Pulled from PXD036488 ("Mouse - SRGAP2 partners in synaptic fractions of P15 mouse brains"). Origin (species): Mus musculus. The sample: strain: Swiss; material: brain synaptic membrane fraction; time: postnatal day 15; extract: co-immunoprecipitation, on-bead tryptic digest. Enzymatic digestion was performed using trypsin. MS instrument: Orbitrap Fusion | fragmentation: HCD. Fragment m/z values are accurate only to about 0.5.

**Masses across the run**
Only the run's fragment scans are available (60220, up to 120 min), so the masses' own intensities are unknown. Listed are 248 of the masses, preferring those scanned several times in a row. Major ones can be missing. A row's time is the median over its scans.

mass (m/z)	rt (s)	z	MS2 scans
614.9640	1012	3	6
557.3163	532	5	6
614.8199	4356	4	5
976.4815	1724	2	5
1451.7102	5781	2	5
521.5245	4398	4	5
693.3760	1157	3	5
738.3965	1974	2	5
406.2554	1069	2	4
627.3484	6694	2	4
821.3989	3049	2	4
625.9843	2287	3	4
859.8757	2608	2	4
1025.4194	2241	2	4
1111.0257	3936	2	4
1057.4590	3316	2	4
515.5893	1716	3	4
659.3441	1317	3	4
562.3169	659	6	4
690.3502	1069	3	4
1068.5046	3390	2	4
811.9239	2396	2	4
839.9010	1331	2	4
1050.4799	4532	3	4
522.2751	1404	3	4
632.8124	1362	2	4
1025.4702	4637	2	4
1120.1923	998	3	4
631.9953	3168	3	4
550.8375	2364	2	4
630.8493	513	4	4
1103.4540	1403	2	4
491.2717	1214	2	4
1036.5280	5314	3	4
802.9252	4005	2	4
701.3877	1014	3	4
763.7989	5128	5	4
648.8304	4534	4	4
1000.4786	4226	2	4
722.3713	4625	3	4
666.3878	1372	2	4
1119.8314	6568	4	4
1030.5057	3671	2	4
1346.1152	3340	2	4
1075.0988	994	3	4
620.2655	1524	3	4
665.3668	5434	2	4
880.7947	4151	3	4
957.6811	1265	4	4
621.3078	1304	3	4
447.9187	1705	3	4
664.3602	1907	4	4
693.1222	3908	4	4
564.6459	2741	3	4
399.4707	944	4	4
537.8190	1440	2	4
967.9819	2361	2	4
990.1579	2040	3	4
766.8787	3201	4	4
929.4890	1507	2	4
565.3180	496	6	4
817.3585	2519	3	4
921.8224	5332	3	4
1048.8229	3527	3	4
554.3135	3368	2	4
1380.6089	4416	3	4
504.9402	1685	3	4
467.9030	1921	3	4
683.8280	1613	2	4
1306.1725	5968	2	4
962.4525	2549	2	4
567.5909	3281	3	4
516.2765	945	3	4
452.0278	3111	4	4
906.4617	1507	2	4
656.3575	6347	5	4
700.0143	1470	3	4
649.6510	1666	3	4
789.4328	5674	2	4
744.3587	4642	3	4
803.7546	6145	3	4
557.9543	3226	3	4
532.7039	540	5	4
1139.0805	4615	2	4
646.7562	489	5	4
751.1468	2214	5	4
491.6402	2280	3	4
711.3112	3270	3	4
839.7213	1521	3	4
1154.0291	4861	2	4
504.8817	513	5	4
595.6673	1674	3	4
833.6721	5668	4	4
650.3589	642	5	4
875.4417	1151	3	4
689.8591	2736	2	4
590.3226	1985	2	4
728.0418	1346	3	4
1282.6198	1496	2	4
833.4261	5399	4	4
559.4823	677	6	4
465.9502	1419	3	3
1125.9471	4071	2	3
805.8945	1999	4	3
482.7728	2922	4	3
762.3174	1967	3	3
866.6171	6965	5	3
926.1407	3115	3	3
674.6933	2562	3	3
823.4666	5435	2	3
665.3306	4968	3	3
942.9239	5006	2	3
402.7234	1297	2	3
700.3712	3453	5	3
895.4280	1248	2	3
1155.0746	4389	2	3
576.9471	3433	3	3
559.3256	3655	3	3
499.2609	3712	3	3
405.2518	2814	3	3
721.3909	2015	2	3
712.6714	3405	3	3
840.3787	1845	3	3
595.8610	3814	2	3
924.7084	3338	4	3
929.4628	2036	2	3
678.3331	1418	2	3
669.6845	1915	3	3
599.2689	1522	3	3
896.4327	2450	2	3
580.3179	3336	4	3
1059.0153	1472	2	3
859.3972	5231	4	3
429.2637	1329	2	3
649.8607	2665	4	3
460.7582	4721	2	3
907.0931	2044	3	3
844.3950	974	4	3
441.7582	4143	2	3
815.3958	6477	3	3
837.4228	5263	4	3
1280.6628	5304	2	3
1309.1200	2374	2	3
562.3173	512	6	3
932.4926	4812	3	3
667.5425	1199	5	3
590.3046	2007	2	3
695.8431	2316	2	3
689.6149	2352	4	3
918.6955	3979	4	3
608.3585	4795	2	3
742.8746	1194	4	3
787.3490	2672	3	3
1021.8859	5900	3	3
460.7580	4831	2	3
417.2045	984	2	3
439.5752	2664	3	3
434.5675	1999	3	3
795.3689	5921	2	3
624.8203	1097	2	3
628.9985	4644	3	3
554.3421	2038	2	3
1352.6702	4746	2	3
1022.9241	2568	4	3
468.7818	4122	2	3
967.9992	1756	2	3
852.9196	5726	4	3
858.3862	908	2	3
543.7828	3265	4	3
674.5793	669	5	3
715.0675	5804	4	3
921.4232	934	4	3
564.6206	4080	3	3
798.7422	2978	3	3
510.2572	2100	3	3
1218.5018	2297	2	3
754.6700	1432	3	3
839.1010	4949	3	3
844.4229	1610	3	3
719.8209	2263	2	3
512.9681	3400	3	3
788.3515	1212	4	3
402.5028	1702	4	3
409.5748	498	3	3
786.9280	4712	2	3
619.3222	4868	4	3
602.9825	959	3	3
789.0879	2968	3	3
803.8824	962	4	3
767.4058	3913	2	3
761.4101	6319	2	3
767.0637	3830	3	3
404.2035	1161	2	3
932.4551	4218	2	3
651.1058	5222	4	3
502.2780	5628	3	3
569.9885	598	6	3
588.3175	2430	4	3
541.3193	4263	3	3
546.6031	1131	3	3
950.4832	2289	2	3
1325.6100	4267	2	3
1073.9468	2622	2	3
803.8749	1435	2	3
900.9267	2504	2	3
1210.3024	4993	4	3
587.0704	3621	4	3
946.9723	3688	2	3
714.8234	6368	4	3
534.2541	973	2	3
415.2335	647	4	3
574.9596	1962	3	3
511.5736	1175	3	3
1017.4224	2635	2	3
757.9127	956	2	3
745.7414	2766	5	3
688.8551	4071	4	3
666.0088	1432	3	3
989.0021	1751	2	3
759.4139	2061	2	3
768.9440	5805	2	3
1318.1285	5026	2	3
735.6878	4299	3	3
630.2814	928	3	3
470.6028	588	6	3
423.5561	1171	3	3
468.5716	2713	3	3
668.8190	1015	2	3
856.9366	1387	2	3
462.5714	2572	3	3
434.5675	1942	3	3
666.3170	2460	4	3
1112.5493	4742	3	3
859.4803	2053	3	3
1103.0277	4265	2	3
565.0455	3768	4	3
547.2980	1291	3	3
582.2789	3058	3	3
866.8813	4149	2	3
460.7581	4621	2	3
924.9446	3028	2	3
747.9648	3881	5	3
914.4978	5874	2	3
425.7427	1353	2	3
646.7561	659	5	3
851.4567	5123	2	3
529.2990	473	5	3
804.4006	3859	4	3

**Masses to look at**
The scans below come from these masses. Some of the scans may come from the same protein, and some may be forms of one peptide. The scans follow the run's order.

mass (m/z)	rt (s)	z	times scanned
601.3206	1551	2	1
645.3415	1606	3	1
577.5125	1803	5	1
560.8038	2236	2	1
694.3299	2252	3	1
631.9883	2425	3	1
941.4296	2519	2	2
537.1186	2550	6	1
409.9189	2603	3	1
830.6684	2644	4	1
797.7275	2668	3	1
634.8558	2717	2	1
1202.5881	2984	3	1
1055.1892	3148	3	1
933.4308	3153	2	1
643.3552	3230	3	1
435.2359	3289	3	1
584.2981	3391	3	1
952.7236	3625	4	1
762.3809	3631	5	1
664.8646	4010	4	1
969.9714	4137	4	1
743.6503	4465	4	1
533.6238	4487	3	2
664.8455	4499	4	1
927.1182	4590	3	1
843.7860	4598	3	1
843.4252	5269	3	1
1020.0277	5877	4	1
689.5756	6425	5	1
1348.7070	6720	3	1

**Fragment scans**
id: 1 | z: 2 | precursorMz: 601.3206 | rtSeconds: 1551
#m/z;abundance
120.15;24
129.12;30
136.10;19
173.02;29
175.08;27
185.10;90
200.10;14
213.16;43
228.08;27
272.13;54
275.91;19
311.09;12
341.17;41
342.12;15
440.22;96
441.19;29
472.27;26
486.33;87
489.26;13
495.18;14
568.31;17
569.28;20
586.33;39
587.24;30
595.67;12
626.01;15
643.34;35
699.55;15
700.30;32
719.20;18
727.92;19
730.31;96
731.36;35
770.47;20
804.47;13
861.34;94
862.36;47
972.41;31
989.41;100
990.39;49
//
Proposed sequence: IVQMSGNSLPR
Est. probability: 0.99
From: SAFB-like transcription modulator (Sltm, Q8CH25)
Annotation: [(175.08, "y1"), (185.10, "a2"), (213.16, "b2"), (272.13, "y2"), (341.17, "b3"), (472.27, "y4 or b4"), (495.18, "y9(2+)"), (568.31, "y5-18"), (569.28, "y5-17"), (586.33, "y5"), (643.34, "y6"), (730.31, "y7"), (731.36, "y7+i"), (861.34, "y8"), (862.36, "y8+i"), (989.41, "y9"), (990.39, "y9+i")]

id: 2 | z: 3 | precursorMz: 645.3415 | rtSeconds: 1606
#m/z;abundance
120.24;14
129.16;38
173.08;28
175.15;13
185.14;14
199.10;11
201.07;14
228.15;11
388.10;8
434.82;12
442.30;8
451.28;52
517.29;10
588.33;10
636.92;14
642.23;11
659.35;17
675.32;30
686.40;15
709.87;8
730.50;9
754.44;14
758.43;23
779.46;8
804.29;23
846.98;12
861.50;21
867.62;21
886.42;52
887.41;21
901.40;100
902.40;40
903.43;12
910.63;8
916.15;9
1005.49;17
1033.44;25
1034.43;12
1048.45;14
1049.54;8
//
Proposed sequence: KTENAVSRM(+15.99)QSVIELGR
Est. probability: 0.65
From: Isoleucine--tRNA ligase, cytoplasmic (Iars1, Q8BU30), if the peptide is right
Annotation: [(173.08, "y3(2+)"), (175.15, "y1"), (388.10, "b10(3+)"), (434.82, "b8-18(2+)"), (442.30, "y8-18(2+)"), (451.28, "y8(2+)"), (517.29, "b9(2+)"), (686.40, "y6"), (779.46, "y14-18(2+)"), (886.42, "b8"), (887.41, "b8+i"), (901.40, "y8"), (902.40, "y8+i"), (1033.44, "b9"), (1034.43, "b9+i"), (1048.45, "y9"), (1049.54, "y9+i")]

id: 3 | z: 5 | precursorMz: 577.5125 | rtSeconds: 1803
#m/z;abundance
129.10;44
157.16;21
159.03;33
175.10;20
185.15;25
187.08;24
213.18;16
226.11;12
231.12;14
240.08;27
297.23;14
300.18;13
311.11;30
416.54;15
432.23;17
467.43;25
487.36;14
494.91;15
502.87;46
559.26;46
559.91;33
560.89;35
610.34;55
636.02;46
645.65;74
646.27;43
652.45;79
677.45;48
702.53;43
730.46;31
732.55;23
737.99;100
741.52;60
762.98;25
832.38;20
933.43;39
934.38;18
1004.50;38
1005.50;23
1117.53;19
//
Proposed sequence: KHFNTGPKPSSTAAGVSVIATTALDKER
Est. probability: 0.90
From: Serine/threonine-protein kinase DCLK1 (Dclk1, Q9JLM8)
Annotation: [(157.16, "y1-18"), (175.10, "y1"), (432.23, "y3"), (467.43, "y8(2+)"), (487.36, "y14(3+)"), (494.91, "b15(3+)"), (502.87, "y9(2+)"), (559.26, "y10(2+)"), (610.34, "b5-18"), (652.45, "y12(2+)"), (677.45, "b13(2+)"), (730.46, "y14(2+)"), (732.55, "b15-18(2+)"), (741.52, "b15(2+)"), (832.38, "y7"), (933.43, "y8"), (934.38, "y8+i"), (1004.50, "y9"), (1005.50, "y9+i"), (1117.53, "y10")]

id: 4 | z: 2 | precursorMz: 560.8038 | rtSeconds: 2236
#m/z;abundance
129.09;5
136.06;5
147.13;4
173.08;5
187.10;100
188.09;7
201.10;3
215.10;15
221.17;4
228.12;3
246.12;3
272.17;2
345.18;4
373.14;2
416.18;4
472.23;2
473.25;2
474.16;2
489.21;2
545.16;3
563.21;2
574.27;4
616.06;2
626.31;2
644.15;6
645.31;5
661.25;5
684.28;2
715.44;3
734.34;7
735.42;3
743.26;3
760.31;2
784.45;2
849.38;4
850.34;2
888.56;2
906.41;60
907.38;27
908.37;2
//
Proposed sequence: TIGDGNFAVVK
Est. probability: 0.99
From: Serine/threonine-protein kinase DCLK1 (Dclk1, Q9JLM8)
Annotation: [(129.09, "y1-18"), (147.13, "y1"), (187.10, "a2"), (215.10, "b2"), (228.12, "y2-18"), (246.12, "y2"), (272.17, "b3"), (345.18, "y3"), (734.34, "y7"), (735.42, "y7+i"), (849.38, "y8"), (850.34, "y8+i"), (906.41, "y9"), (907.38, "y9+i")]

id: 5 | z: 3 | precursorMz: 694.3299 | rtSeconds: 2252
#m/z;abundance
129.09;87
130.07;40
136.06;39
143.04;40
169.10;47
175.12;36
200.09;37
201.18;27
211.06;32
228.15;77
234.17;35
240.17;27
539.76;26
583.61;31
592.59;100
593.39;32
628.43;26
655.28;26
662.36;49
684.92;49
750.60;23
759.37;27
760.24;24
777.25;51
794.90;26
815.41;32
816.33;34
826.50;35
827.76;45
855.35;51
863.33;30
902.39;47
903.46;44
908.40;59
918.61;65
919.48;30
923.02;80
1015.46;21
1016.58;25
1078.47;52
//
Proposed sequence: VQQATTENMGLMDNWKSK
Est. probability: 0.90
From: CAP-Gly domain-containing linker protein 2 (Clip2, Q9Z0H8)
Annotation: [(129.09, "y1-18"), (200.09, "a2"), (211.06, "b2-17"), (228.15, "b2"), (234.17, "y2"), (539.76, "y9(2+)"), (662.36, "y5"), (759.37, "y6-18"), (777.25, "y13(2+) or y6"), (827.76, "y14(2+)"), (863.33, "y15(2+)"), (908.40, "y7"), (1078.47, "y9")]

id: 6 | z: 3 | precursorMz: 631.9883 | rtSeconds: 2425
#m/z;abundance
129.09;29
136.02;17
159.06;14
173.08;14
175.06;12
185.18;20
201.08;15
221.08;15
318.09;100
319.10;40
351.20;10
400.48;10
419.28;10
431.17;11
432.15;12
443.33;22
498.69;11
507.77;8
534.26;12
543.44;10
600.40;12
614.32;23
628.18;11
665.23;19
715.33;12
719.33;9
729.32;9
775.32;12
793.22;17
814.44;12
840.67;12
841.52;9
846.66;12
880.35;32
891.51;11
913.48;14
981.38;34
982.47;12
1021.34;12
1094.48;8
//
Proposed sequence: RDKEVTALTSQMDMLR
Est. probability: 0.99
From: CAP-Gly domain-containing linker protein 2 (Clip2, Q9Z0H8)
Annotation: [(129.09, "a1"), (175.06, "y1"), (201.08, "b3(2+) or y3-18(2+)"), (419.28, "y3"), (498.69, "b9-18(2+)"), (507.77, "b9(2+)"), (534.26, "y4"), (628.18, "b5"), (665.23, "y5"), (729.32, "b6"), (775.32, "y6-18"), (793.22, "y6"), (880.35, "y7"), (913.48, "b8"), (981.38, "y8"), (982.47, "y8+i"), (1094.48, "y9")]

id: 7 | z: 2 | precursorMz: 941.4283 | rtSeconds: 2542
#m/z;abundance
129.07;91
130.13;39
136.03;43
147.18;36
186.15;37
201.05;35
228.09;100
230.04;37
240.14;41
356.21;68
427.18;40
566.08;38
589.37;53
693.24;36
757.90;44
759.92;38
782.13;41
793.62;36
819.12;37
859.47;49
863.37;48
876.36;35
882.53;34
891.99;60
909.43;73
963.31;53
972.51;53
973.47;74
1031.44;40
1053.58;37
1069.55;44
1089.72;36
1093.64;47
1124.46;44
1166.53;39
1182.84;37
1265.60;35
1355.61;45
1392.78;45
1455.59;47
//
Proposed sequence: VQQATTENM(+15.99)GLMDNWK
Est. probability: 0.98
From: CAP-Gly domain-containing linker protein 2 (Clip2, Q9Z0H8)
Annotation: [(129.07, "y1-18"), (147.18, "y1"), (228.09, "b2"), (356.21, "b3"), (427.18, "b4"), (693.24, "y5"), (863.37, "y7"), (891.99, "y15(2+)"), (1124.46, "y9"), (1455.59, "y12")]

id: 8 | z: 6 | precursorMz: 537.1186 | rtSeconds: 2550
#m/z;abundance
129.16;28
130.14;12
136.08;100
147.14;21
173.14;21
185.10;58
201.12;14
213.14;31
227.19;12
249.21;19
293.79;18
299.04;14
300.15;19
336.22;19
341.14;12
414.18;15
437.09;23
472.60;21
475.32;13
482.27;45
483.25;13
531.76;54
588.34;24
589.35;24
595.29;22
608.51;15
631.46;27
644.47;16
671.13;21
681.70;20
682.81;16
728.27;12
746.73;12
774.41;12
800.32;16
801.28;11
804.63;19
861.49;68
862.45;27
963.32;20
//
Proposed sequence: YLHSLNIVHRDIKPENLLVYEHQDGSK
Est. probability: 0.90
From: Serine/threonine-protein kinase DCLK1 (Dclk1, Q9JLM8)
Annotation: [(136.08, "imm(Y)"), (147.14, "y1"), (249.21, "a2"), (336.22, "y6(2+)"), (414.18, "b3"), (482.27, "y8(2+)"), (531.76, "y9(2+)"), (588.34, "y10(2+)"), (671.13, "y6"), (728.27, "b6"), (800.32, "y7"), (963.32, "y8")]

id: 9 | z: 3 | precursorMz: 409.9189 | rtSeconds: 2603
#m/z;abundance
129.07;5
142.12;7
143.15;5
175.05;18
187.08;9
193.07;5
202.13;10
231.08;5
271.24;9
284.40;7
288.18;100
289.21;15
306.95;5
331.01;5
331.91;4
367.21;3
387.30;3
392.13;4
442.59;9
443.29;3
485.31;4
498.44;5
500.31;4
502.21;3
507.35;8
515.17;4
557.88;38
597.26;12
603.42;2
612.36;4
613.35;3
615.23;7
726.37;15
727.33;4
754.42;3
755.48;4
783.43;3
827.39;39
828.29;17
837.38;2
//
Proposed sequence: ITELRVIDLR
Est. probability: 0.98
From: SAFB-like transcription modulator (Sltm, Q8CH25)
Annotation: [(175.05, "y1"), (187.08, "a2"), (202.13, "y3(2+)"), (271.24, "y2-17"), (288.18, "y2"), (442.59, "y7(2+)"), (507.35, "y8(2+)"), (557.88, "y9(2+)"), (597.26, "y5-18"), (615.23, "y5"), (754.42, "y6-17")]

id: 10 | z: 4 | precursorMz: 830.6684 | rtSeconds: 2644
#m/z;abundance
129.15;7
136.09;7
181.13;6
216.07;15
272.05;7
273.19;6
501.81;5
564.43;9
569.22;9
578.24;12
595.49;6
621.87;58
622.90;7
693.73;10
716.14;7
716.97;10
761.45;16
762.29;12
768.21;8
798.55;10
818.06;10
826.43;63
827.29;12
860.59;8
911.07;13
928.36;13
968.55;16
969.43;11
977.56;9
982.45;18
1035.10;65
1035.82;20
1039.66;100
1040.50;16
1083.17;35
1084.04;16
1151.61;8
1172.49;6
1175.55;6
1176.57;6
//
Proposed sequence: RMAMGVSALTHSPSSSSISSVSSVASSVGGRPSR
Est. probability: 0.60
From: CAP-Gly domain-containing linker protein 2 (Clip2, Q9Z0H8), if the peptide is right
Annotation: [(129.15, "a1"), (578.24, "b11(2+)"), (621.87, "b12(2+)"), (693.73, "y22(3+)"), (768.21, "y24(3+)"), (798.55, "y8-17"), (826.43, "parent-18(4+)"), (860.59, "y18(2+)"), (1039.66, "y22(2+)"), (1083.17, "y23(2+)"), (1151.61, "y24(2+)")]

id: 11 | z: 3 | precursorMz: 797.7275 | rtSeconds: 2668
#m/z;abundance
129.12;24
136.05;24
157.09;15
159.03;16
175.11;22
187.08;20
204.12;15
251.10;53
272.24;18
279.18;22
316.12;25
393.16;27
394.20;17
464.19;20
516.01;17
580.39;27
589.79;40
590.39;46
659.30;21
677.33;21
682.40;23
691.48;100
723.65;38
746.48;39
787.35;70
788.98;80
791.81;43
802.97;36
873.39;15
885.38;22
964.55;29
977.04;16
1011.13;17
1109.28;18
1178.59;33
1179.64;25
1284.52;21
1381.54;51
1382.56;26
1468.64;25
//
Proposed sequence: GWRREESEEGFQIPATITER
Est. probability: 0.90
From: Serine/threonine-protein kinase DCLK1 (Dclk1, Q9JLM8)
Annotation: [(157.09, "y1-18"), (159.03, "imm(W)"), (175.11, "y1"), (516.01, "b8(2+)"), (580.39, "b9(2+)"), (682.40, "b11(2+)"), (787.35, "y7"), (791.81, "parent-18(3+)"), (802.97, "b13(2+)"), (873.39, "a7"), (1109.28, "b19(2+)")]

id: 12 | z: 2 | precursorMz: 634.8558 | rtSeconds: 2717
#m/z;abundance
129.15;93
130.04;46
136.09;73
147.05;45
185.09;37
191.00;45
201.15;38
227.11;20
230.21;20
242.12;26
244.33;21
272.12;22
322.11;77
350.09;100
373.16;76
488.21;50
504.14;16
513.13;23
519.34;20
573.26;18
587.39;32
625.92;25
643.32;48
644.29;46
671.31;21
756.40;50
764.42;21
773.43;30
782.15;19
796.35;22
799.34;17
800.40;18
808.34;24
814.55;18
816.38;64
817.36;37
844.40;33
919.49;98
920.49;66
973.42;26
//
Proposed sequence: YWYLGPLKTK
Est. probability: 0.90
From: Acylglycerol kinase, mitochondrial (Agk, Q9ESW4)
Annotation: [(147.05, "y1"), (322.11, "a2"), (350.09, "b2"), (513.13, "b3"), (625.92, "parent-18(2+)"), (643.32, "y6"), (756.40, "y7"), (919.49, "y8"), (920.49, "y8+i")]

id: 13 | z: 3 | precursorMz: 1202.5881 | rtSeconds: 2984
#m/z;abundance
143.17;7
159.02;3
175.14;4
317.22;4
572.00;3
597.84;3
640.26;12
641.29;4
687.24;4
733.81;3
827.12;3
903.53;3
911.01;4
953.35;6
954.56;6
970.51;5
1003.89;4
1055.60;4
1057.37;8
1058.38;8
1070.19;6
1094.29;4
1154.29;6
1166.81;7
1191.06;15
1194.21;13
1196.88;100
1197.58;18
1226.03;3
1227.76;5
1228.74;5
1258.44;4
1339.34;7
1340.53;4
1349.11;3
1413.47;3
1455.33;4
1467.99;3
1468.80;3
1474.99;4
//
Proposed sequence: QPTAEGSGSDTHSVESLTAQNLSLHSGTATPPLTGR via the M+1 peak
Est. probability: 0.60
From: CAP-Gly domain-containing linker protein 2 (Clip2, Q9Z0H8), if the peptide is right
Annotation: [(175.14, "y1"), (597.84, "y12(2+)"), (640.26, "y6"), (641.29, "y6+i"), (911.01, "y18(2+)"), (970.51, "y10"), (1057.37, "y11"), (1194.21, "y12"), (1467.99, "y29(2+)")]

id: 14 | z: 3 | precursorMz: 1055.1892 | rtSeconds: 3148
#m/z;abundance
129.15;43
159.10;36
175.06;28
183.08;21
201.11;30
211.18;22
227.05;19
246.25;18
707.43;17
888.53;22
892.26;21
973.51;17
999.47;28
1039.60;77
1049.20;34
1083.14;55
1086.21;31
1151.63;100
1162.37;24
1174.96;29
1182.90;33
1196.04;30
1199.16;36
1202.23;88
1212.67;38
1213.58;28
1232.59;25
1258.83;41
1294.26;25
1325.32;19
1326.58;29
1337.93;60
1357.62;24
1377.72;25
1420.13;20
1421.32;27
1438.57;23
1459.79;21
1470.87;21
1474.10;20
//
Proposed sequence: MAMGVSALTHSPSSSSISSVSSVASSVGGRPSR
Est. probability: 0.90
From: CAP-Gly domain-containing linker protein 2 (Clip2, Q9Z0H8)
Annotation: [(175.06, "y1"), (892.26, "y28(3+)"), (973.51, "y10"), (999.47, "b10"), (1039.60, "y22(2+)"), (1049.20, "parent-18(3+)"), (1083.14, "y23(2+)"), (1151.63, "y24(2+)"), (1174.96, "b25(2+)"), (1202.23, "y25(2+)"), (1258.83, "y26(2+)"), (1294.26, "y27(2+)"), (1325.32, "b29(2+)"), (1337.93, "y28(2+)"), (1357.62, "b14")]

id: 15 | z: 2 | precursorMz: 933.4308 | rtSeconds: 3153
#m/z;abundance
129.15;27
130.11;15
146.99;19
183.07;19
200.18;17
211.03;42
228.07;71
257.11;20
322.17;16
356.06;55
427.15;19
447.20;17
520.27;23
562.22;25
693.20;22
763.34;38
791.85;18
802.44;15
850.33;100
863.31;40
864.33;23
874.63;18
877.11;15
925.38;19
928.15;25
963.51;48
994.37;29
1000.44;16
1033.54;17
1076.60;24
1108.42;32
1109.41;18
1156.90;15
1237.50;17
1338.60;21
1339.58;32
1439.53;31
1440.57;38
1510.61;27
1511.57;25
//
Against scan 7, the neutral mass is about 16.00 Da lighter. Recurring here: that scan's b2, b3, b4, y1, y5 and y7. Moved by the same mass: scan 7's y9 to 1108.42, y12 to 1439.53.
Proposed sequence: VQQATTENMGLMDNWK
Est. probability: 0.99
From: CAP-Gly domain-containing linker protein 2 (Clip2, Q9Z0H8)
Annotation: [(146.99, "y1"), (200.18, "a2"), (211.03, "b2-17"), (228.07, "b2"), (356.06, "b3"), (427.15, "b4"), (447.20, "y3"), (562.22, "y4"), (693.20, "y5"), (863.31, "y7"), (864.33, "y7+i"), (925.38, "parent-17(2+)"), (994.37, "y8"), (1108.42, "y9"), (1109.41, "y9+i"), (1237.50, "y10"), (1338.60, "y11"), (1439.53, "y12"), (1510.61, "y13"), (1511.57, "y13+i")]

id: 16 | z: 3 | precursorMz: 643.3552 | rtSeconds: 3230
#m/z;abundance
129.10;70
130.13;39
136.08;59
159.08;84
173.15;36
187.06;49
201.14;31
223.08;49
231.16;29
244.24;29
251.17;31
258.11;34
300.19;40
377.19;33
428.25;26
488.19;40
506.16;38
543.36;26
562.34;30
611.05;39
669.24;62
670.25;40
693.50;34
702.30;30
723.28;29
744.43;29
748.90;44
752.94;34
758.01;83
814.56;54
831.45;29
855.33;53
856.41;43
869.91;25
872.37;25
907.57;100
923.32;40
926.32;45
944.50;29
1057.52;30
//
Proposed sequence: IGELEQSLLLEKAQAER via the M+1 peak
Est. probability: 0.99
From: CAP-Gly domain-containing linker protein 2 (Clip2, Q9Z0H8)
Annotation: [(300.19, "b3"), (543.36, "y14(3+)"), (693.50, "y12(2+)"), (702.30, "y6"), (758.01, "y13(2+)"), (814.56, "y14(2+)"), (831.45, "y7"), (869.91, "y15-18(2+)"), (907.57, "y16(2+)"), (944.50, "y8"), (1057.52, "y9")]

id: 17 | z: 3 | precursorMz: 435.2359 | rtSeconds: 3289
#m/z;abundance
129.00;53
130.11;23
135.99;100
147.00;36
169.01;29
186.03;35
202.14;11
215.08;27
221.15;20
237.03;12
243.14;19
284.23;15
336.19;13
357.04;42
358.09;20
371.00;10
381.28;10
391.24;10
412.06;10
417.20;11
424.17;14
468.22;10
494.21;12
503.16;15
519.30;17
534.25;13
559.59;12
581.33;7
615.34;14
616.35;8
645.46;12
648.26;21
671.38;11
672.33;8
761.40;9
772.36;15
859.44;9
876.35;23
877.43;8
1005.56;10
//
Proposed sequence: GQLEDLEKMIK
Est. probability: 0.99
From: Girdin (Ccdc88a, Q5SNZ0)
Annotation: [(129.00, "y1-18"), (147.00, "y1"), (169.01, "b2-17"), (186.03, "b2"), (243.14, "y2-17"), (381.28, "y6(2+)"), (391.24, "y3"), (494.21, "y8-18(2+)"), (503.16, "y8(2+)"), (519.30, "y4"), (559.59, "y9(2+)"), (648.26, "y5"), (761.40, "y6"), (876.35, "y7"), (877.43, "y7+i"), (1005.56, "y8")]

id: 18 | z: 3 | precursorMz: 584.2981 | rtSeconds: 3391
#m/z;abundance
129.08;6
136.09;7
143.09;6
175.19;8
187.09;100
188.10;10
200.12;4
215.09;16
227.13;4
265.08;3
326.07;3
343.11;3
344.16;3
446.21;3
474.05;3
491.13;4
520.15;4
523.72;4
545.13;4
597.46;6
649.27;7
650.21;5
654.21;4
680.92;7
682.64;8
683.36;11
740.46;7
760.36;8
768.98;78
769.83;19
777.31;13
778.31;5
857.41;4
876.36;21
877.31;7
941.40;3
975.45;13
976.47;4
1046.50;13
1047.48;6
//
Relative to scan 4, this peptide measures about 630.28 Da heavier. Recurring here: that scan's b2. Moved by the same mass: that scan's y1 to 777.31 (y6 here), y2 to 876.36 (y7 here), y3 to 975.45 (y8 here).
Proposed sequence: TIGDGNFAVVKECIER
Est. probability: 0.99
From: Serine/threonine-protein kinase DCLK1 (Dclk1, Q9JLM8)
Annotation: [(175.19, "y1"), (187.09, "a2"), (215.09, "b2"), (520.15, "y4"), (523.72, "y9(2+)"), (597.46, "y10(2+)"), (649.27, "y5"), (654.21, "y11(2+)"), (740.46, "y13(2+)"), (768.98, "y14(2+)"), (777.31, "y6"), (778.31, "y6+i"), (857.41, "b9-18"), (876.36, "y7"), (877.31, "y7+i"), (975.45, "y8"), (976.47, "y8+i"), (1046.50, "y9"), (1047.48, "y9+i")]

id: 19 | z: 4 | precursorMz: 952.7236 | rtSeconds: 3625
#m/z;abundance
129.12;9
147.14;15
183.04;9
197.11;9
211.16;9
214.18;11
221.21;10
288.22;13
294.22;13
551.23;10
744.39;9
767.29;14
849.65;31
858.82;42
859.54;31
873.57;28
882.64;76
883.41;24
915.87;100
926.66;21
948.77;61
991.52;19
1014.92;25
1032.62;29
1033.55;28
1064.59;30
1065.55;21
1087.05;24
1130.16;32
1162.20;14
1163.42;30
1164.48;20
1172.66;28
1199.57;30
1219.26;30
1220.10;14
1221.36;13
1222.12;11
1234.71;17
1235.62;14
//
Proposed sequence: GRPLPEPYEASRDLAQAPDMQGGHAVLIASEEQFK
Est. probability: 0.90
From: Lethal(2) giant larvae protein homolog 1 (Llgl1, Q80Y17)
Annotation: [(129.12, "y1-18"), (147.14, "y1"), (197.11, "b2-17"), (214.18, "b2"), (294.22, "y2"), (551.23, "y4"), (767.29, "y6"), (858.82, "b24(3+)"), (882.64, "b25(3+)"), (915.87, "b26(3+)"), (926.66, "b17(2+)"), (1014.92, "y19(2+) or b29(3+)"), (1032.62, "b19(2+)"), (1064.59, "y9"), (1065.55, "y9+i"), (1162.20, "b21(2+)"), (1163.42, "y10"), (1164.48, "y10+i"), (1219.26, "b23(2+) or y23-18(2+)"), (1221.36, "b34(3+)"), (1234.71, "y11"), (1235.62, "y11+i")]

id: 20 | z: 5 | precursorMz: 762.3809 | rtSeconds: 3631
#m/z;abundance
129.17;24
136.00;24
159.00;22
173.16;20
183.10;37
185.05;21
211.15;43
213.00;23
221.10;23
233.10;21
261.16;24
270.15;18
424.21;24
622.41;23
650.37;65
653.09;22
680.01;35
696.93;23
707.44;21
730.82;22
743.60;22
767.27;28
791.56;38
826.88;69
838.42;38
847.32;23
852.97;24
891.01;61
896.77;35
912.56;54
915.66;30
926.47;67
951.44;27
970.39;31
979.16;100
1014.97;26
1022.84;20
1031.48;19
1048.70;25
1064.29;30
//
Same neutral mass as scan 19, at another charge and at about the same time. Shared peaks include that scan's b17(2+), b26(3+), y6 and y9.
Proposed sequence: GRPLPEPYEASRDLAQAPDMQGGHAVLIASEEQFK
Est. probability: 0.90
From: Lethal(2) giant larvae protein homolog 1 (Llgl1, Q80Y17)
Annotation: [(129.17, "y1-18"), (136.00, "imm(Y)"), (213.00, "b4(2+)"), (261.16, "b5(2+)"), (424.21, "b4"), (622.41, "a6"), (650.37, "b6"), (653.09, "y18(3+)"), (680.01, "y5"), (743.60, "y14(2+)"), (767.27, "y6"), (791.56, "b14(2+)"), (826.88, "b15(2+)"), (838.42, "y7"), (891.01, "b16(2+)"), (915.66, "b26(3+)"), (926.47, "b17(2+)"), (951.44, "y8"), (979.16, "y18(2+)"), (1064.29, "y9")]

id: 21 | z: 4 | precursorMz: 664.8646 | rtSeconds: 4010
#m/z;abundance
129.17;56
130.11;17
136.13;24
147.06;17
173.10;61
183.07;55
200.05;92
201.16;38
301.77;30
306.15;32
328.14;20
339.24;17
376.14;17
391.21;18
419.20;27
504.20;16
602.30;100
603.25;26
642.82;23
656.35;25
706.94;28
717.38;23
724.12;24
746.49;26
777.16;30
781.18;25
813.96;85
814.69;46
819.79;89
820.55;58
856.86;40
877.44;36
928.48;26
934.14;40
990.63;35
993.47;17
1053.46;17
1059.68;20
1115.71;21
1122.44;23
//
Proposed sequence: AQQVIHIIDFGLAKEYIDPETKK
Est. probability: 0.99
From: Casein kinase I isoform gamma-3 (Csnk1g3, Q8C4X2)
Annotation: [(129.17, "y1-18"), (136.13, "imm(Y)"), (147.06, "y1"), (183.07, "b2-17"), (200.05, "b2"), (301.77, "y5(2+)"), (328.14, "b3"), (339.24, "b6(2+)"), (376.14, "y3"), (602.30, "y5"), (603.25, "y5+i"), (717.38, "y6"), (746.49, "y13(2+)"), (777.16, "y20(3+)"), (819.79, "y14(2+) or y21(3+)"), (877.44, "y15(2+)"), (934.14, "y16(2+)"), (990.63, "y17(2+)"), (993.47, "y8"), (1115.71, "y19(2+)"), (1122.44, "y9")]

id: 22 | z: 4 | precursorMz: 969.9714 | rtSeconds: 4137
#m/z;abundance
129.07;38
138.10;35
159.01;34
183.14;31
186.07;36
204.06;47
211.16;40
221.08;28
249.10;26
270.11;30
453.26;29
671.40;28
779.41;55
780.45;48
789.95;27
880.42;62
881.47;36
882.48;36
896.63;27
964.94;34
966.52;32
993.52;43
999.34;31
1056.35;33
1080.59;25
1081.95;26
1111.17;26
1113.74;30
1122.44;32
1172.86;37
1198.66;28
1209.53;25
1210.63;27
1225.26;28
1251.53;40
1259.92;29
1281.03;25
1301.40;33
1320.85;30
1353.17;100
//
Proposed sequence: unknown

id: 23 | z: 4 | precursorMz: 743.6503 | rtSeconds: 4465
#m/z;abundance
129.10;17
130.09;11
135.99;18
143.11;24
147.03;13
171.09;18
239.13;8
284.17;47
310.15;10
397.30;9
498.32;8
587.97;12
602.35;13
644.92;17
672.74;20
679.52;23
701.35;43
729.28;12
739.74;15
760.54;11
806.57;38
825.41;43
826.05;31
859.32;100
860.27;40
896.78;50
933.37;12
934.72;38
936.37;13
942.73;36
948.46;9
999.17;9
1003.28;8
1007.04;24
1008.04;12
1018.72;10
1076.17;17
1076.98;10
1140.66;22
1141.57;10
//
Proposed sequence: GLLLTGHEDGTVRFWDASGVALRPLYK
Est. probability: 0.99
From: Lethal(2) giant larvae protein homolog 1 (Llgl1, Q80Y17)
Annotation: [(129.10, "y1-18"), (135.99, "imm(Y)"), (143.11, "a2"), (147.03, "y1"), (171.09, "b2"), (284.17, "b3"), (310.15, "y2"), (397.30, "b4"), (498.32, "b5"), (679.52, "y18(3+)"), (806.57, "y21(3+)"), (825.41, "y22(3+)"), (859.32, "y23(3+)"), (896.78, "y24(3+)"), (934.72, "y25(3+) or b17(2+)"), (936.37, "b9"), (942.73, "b26(3+)"), (1007.04, "b19(2+)"), (1018.72, "y18(2+)"), (1076.17, "y19(2+)"), (1140.66, "y20(2+)")]

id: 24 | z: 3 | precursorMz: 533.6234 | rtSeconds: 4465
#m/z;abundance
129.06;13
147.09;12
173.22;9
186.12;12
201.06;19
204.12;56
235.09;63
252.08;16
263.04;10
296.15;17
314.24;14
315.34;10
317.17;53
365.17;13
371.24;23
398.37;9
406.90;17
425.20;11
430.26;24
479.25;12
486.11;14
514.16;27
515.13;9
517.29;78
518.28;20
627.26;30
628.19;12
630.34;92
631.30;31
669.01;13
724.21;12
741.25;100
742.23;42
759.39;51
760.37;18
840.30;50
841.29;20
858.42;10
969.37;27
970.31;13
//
Proposed sequence: DFNHINVELSLLGK
Est. probability: 0.99
From: Large ribosomal subunit protein uL6 (Rpl9, P51410)
Annotation: [(129.06, "y1-18"), (147.09, "y1"), (186.12, "y2-18"), (204.12, "y2"), (235.09, "a2"), (263.04, "b2"), (314.24, "b5(2+)"), (317.17, "y3"), (371.24, "b6(2+) or y7-18(2+)"), (430.26, "y4"), (514.16, "b4"), (515.13, "b4+i"), (517.29, "y5"), (518.28, "y5+i"), (627.26, "b5"), (628.19, "b5+i"), (630.34, "y6"), (631.30, "y6+i"), (669.01, "y12(2+)"), (724.21, "b6-17"), (741.25, "b6"), (742.23, "b6+i"), (759.39, "y7"), (760.37, "y7+i"), (840.30, "b7"), (841.29, "b7+i"), (858.42, "y8"), (969.37, "b8"), (970.31, "b8+i")]

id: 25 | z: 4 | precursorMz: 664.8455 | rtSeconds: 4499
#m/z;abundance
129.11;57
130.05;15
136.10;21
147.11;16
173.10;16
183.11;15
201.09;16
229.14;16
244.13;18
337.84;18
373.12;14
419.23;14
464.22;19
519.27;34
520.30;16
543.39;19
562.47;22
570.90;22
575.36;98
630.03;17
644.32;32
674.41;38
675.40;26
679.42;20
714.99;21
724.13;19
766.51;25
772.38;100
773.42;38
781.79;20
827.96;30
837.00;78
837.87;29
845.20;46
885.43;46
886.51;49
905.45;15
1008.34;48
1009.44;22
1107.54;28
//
Proposed sequence: KISSLDQLVEGESYVCGSIEPFKK
Est. probability: 0.90
From: Serine/threonine-protein kinase DCLK1 (Dclk1, Q9JLM8)
Annotation: [(129.11, "y1-18"), (136.10, "imm(Y)"), (147.11, "y1"), (519.27, "y4"), (520.30, "y4+i"), (644.32, "b6"), (679.42, "y12(2+)"), (766.51, "b14-18(2+)"), (772.38, "b7 or y14(2+)"), (827.96, "y15-18(2+)"), (837.00, "y15(2+)"), (885.43, "b8"), (886.51, "y16(2+)"), (905.45, "y8"), (1008.34, "y9"), (1009.44, "y9+i"), (1107.54, "y10")]

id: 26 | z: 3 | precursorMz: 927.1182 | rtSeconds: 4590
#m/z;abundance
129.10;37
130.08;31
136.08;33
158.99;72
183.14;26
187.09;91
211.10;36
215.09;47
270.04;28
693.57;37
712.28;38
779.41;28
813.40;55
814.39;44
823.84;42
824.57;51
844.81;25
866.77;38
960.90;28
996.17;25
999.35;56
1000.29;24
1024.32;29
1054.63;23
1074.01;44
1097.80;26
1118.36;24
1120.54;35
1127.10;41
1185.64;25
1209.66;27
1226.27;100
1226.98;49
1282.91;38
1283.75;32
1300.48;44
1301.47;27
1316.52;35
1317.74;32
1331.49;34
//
Proposed sequence: TLNPTFDENFHFPVPYEELADRK
Est. probability: 0.90
From: Synaptotagmin-6 (Syt6, Q9R0N8)
Annotation: [(129.10, "y1-18"), (136.08, "imm(Y)"), (187.09, "a2"), (215.09, "b2"), (779.41, "y19-18(3+)"), (960.90, "b16(2+)"), (996.17, "y16(2+)"), (1118.36, "y18-18(2+) or y18-17(2+)"), (1120.54, "y9"), (1127.10, "y18(2+)"), (1226.27, "y20(2+)"), (1282.91, "y21(2+)"), (1316.52, "b11 or y11")]

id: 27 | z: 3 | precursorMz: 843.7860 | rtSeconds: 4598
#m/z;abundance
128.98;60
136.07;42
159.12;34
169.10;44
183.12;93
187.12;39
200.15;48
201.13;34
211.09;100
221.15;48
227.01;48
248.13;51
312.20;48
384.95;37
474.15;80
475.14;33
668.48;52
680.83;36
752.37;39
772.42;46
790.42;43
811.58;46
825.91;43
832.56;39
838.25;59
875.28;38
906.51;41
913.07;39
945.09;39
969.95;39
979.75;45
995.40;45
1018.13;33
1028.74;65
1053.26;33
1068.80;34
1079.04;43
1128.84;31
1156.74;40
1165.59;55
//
Proposed sequence: AQQVIHIIDFGLAKEYIDPETK via the M+1 peak
Est. probability: 0.90
From: Casein kinase I isoform gamma-3 (Csnk1g3, Q8C4X2)
Annotation: [(136.07, "imm(Y)"), (200.15, "b2"), (248.13, "y2"), (474.15, "y4"), (475.14, "y4+i"), (668.48, "b12(2+)"), (772.42, "b7-18"), (790.42, "b7"), (832.56, "b15(2+)"), (995.40, "y17(2+)"), (1165.59, "b10")]

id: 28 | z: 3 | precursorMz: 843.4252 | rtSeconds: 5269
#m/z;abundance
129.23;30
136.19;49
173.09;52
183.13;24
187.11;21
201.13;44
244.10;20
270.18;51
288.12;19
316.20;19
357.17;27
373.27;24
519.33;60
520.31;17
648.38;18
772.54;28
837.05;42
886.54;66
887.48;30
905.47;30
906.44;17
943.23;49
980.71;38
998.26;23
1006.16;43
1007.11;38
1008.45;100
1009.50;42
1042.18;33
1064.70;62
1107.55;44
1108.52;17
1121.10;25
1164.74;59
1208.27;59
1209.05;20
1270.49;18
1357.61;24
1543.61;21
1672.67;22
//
Relative to scan 25, the neutral mass is about 128.10 Da lighter. Recurring here: that scan's y4, y8, y9, y10, y15(2+) and y16(2+).
Proposed sequence: ISSLDQLVEGESYVCGSIEPFKK
Est. probability: 0.99
From: Serine/threonine-protein kinase DCLK1 (Dclk1, Q9JLM8)
Annotation: [(136.19, "imm(Y)"), (173.09, "a2"), (183.13, "b2-18"), (201.13, "b2"), (270.18, "b3-18"), (288.12, "b3"), (373.27, "a4"), (519.33, "y4"), (520.31, "y4+i"), (648.38, "y5"), (772.54, "y14(2+)"), (837.05, "y15(2+)"), (886.54, "y16(2+)"), (905.47, "y8"), (906.44, "y8+i"), (943.23, "y17(2+)"), (998.26, "y18-18(2+) or y18-17(2+)"), (1008.45, "y9"), (1009.50, "y9+i"), (1064.70, "y19(2+)"), (1107.55, "y10"), (1108.52, "y10+i"), (1121.10, "y20(2+)"), (1164.74, "y21(2+)"), (1208.27, "y22(2+)"), (1270.49, "y11"), (1357.61, "y12"), (1543.61, "y14"), (1672.67, "y15")]

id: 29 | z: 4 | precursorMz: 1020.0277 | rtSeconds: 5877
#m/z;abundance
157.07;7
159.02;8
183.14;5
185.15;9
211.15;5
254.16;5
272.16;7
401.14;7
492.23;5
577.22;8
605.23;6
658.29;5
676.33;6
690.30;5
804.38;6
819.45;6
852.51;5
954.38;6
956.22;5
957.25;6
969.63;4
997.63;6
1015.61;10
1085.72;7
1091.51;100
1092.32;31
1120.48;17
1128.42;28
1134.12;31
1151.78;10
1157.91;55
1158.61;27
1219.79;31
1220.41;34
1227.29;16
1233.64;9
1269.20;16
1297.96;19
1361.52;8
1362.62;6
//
Proposed sequence: LASFWAQPQDASSREVSPEVWKDVQLSTIELSITTR via the M+2 peak
Est. probability: 0.90
From: Acylglycerol kinase, mitochondrial (Agk, Q9ESW4)
Annotation: [(159.02, "imm(W)"), (185.15, "b2"), (254.16, "b3-18"), (272.16, "b3"), (401.14, "b4-18"), (577.22, "y5"), (605.23, "b5"), (658.29, "b6-18"), (676.33, "b6"), (690.30, "y6"), (804.38, "b7"), (819.45, "y7"), (852.51, "y15(2+)"), (954.38, "y25(3+)"), (1091.51, "y29(3+)"), (1120.48, "y10"), (1134.12, "y30(3+)"), (1151.78, "y20(2+)"), (1157.91, "y31(3+)"), (1219.79, "y32(3+)"), (1233.64, "y11"), (1297.96, "y34(3+)")]

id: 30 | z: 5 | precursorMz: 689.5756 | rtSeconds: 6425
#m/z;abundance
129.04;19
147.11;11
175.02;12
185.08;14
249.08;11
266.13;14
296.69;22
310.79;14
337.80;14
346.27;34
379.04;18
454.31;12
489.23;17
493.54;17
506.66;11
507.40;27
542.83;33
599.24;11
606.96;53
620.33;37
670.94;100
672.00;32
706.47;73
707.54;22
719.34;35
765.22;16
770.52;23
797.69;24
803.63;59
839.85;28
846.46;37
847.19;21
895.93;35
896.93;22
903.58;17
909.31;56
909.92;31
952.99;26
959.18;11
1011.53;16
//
Proposed sequence: LQHQLVSTEDALRDALNQAQQVERLVEALR
Est. probability: 0.99
From: CAP-Gly domain-containing linker protein 2 (Clip2, Q9Z0H8)
Annotation: [(175.02, "y1"), (310.79, "b5(2+)"), (379.04, "b3"), (454.31, "b8(2+)"), (489.23, "b4-18"), (493.54, "y8(2+)"), (507.40, "b4"), (542.83, "y9(2+)"), (606.96, "y10(2+)"), (620.33, "b5"), (670.94, "y11(2+)"), (706.47, "y12(2+)"), (719.34, "b6"), (765.22, "y20(3+)"), (770.52, "y13(2+)"), (803.63, "y21(3+)"), (839.85, "b15(2+)"), (846.46, "y22(3+)"), (895.93, "b16(2+)"), (909.31, "y24(3+)"), (952.99, "b17(2+)")]

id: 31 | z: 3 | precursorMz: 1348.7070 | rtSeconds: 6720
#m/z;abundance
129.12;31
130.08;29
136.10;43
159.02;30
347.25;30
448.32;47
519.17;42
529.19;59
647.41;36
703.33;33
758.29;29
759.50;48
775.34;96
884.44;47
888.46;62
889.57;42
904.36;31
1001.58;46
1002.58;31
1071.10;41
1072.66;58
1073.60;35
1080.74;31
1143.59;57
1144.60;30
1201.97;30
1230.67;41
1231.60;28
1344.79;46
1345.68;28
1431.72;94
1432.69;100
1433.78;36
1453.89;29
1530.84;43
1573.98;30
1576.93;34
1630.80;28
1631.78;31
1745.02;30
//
Proposed sequence: TGVACSVSQAQKDELILEGNDIELVSNSAALIQQATTVK
Est. probability: 0.90
From: Large ribosomal subunit protein uL6 (Rpl9, P51410)
Annotation: [(129.12, "y1-18"), (159.02, "b2"), (347.25, "y3"), (448.32, "y4"), (519.17, "b6"), (647.41, "y6"), (758.29, "y7-17"), (759.50, "b15(2+)"), (775.34, "y7"), (888.46, "y8"), (889.57, "y8+i"), (904.36, "b10"), (1001.58, "y9"), (1002.58, "y9+i"), (1072.66, "y10"), (1073.60, "y10+i"), (1143.59, "y11"), (1144.60, "y11+i"), (1230.67, "y12"), (1231.60, "y12+i"), (1344.79, "y13"), (1345.68, "y13+i"), (1431.72, "y14"), (1432.69, "y14+i"), (1530.84, "y15"), (1630.80, "b16"), (1631.78, "b16+i")]

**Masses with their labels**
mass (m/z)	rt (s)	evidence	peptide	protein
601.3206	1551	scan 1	IVQMSGNSLPR	Sltm
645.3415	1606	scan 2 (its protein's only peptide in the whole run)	KTENAVSRM(+15.99)QSVIELGR (uncertain)	Iars1, if the peptide is right (rests on one peptide)
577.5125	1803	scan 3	KHFNTGPKPSSTAAGVSVIATTALDKER	Dclk1
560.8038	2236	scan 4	TIGDGNFAVVK	Dclk1
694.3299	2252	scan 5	VQQATTENMGLMDNWKSK	Clip2
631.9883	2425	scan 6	RDKEVTALTSQMDMLR	Clip2
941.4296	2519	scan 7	VQQATTENM(+15.99)GLMDNWK	Clip2
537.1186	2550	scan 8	YLHSLNIVHRDIKPENLLVYEHQDGSK	Dclk1
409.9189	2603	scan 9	ITELRVIDLR	Sltm
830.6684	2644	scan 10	RMAMGVSALTHSPSSSSISSVSSVASSVGGRPSR (uncertain)	Clip2, if the peptide is right
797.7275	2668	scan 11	GWRREESEEGFQIPATITER	Dclk1
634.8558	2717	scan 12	YWYLGPLKTK	Agk
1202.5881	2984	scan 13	QPTAEGSGSDTHSVESLTAQNLSLHSGTATPPLTGR via the M+1 peak (uncertain)	Clip2, if the peptide is right
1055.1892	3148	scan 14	MAMGVSALTHSPSSSSISSVSSVASSVGGRPSR	Clip2
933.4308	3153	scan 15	VQQATTENMGLMDNWK	Clip2
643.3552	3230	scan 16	IGELEQSLLLEKAQAER via the M+1 peak	Clip2
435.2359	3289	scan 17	GQLEDLEKMIK	Ccdc88a
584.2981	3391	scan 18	TIGDGNFAVVKECIER	Dclk1
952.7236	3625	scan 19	GRPLPEPYEASRDLAQAPDMQGGHAVLIASEEQFK	Llgl1
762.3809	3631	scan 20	GRPLPEPYEASRDLAQAPDMQGGHAVLIASEEQFK	Llgl1
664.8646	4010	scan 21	AQQVIHIIDFGLAKEYIDPETKK	Csnk1g3
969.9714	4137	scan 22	unassigned	-
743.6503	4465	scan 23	GLLLTGHEDGTVRFWDASGVALRPLYK	Llgl1
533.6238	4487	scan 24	DFNHINVELSLLGK	Rpl9
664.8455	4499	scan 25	KISSLDQLVEGESYVCGSIEPFKK	Dclk1
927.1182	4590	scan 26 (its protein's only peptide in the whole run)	TLNPTFDENFHFPVPYEELADRK	Syt6 (rests on one peptide)
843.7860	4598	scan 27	AQQVIHIIDFGLAKEYIDPETK via the M+1 peak	Csnk1g3
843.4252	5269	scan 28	ISSLDQLVEGESYVCGSIEPFKK	Dclk1
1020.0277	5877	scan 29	LASFWAQPQDASSREVSPEVWKDVQLSTIELSITTR via the M+2 peak	Agk
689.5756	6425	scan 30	LQHQLVSTEDALRDALNQAQQVERLVEALR	Clip2
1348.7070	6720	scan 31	TGVACSVSQAQKDELILEGNDIELVSNSAALIQQATTVK	Rpl9

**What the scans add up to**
- Scans 1 and 9: 2 peptides of SAFB-like transcription modulator (Sltm, Q8CH25). These scans cover residues 22-31 and 1004-1014 of its 1031 residues.
- Scans 3, 4, 8, 11, 18, 25 and 28: 7 peptides of Serine/threonine-protein kinase DCLK1 (Dclk1, Q9JLM8). These scans cover residues 116-139, 386-405, 411-426, 517-543 and 683-710 of its 756 residues.
- Scans 5, 6, 7, 14, 15, 16 and 30: 6 peptides of CAP-Gly domain-containing linker protein 2 (Clip2, Q9Z0H8). These scans cover residues 305-337, 471-487, 600-617, 836-851 and 987-1016 of its 1047 residues. Scans 10 and 13 may belong here too.
- Scans 12 and 29: 2 peptides of Acylglycerol kinase, mitochondrial (Agk, Q9ESW4). These scans cover residues 224-233 and 282-317 of its 421 residues.
- Scans 19, 20 and 23: 2 peptides of Lethal(2) giant larvae protein homolog 1 (Llgl1, Q80Y17). These scans cover residues 445-471 and 799-833 of its 1036 residues.
- Scans 21 and 27: 2 peptides of Casein kinase I isoform gamma-3 (Csnk1g3, Q8C4X2). These scans cover residues 177-199 of its 424 residues.
- Scans 24 and 31: 2 peptides of Large ribosomal subunit protein uL6 (Rpl9, P51410). These scans cover residues 37-50 and 130-168 of its 192 residues.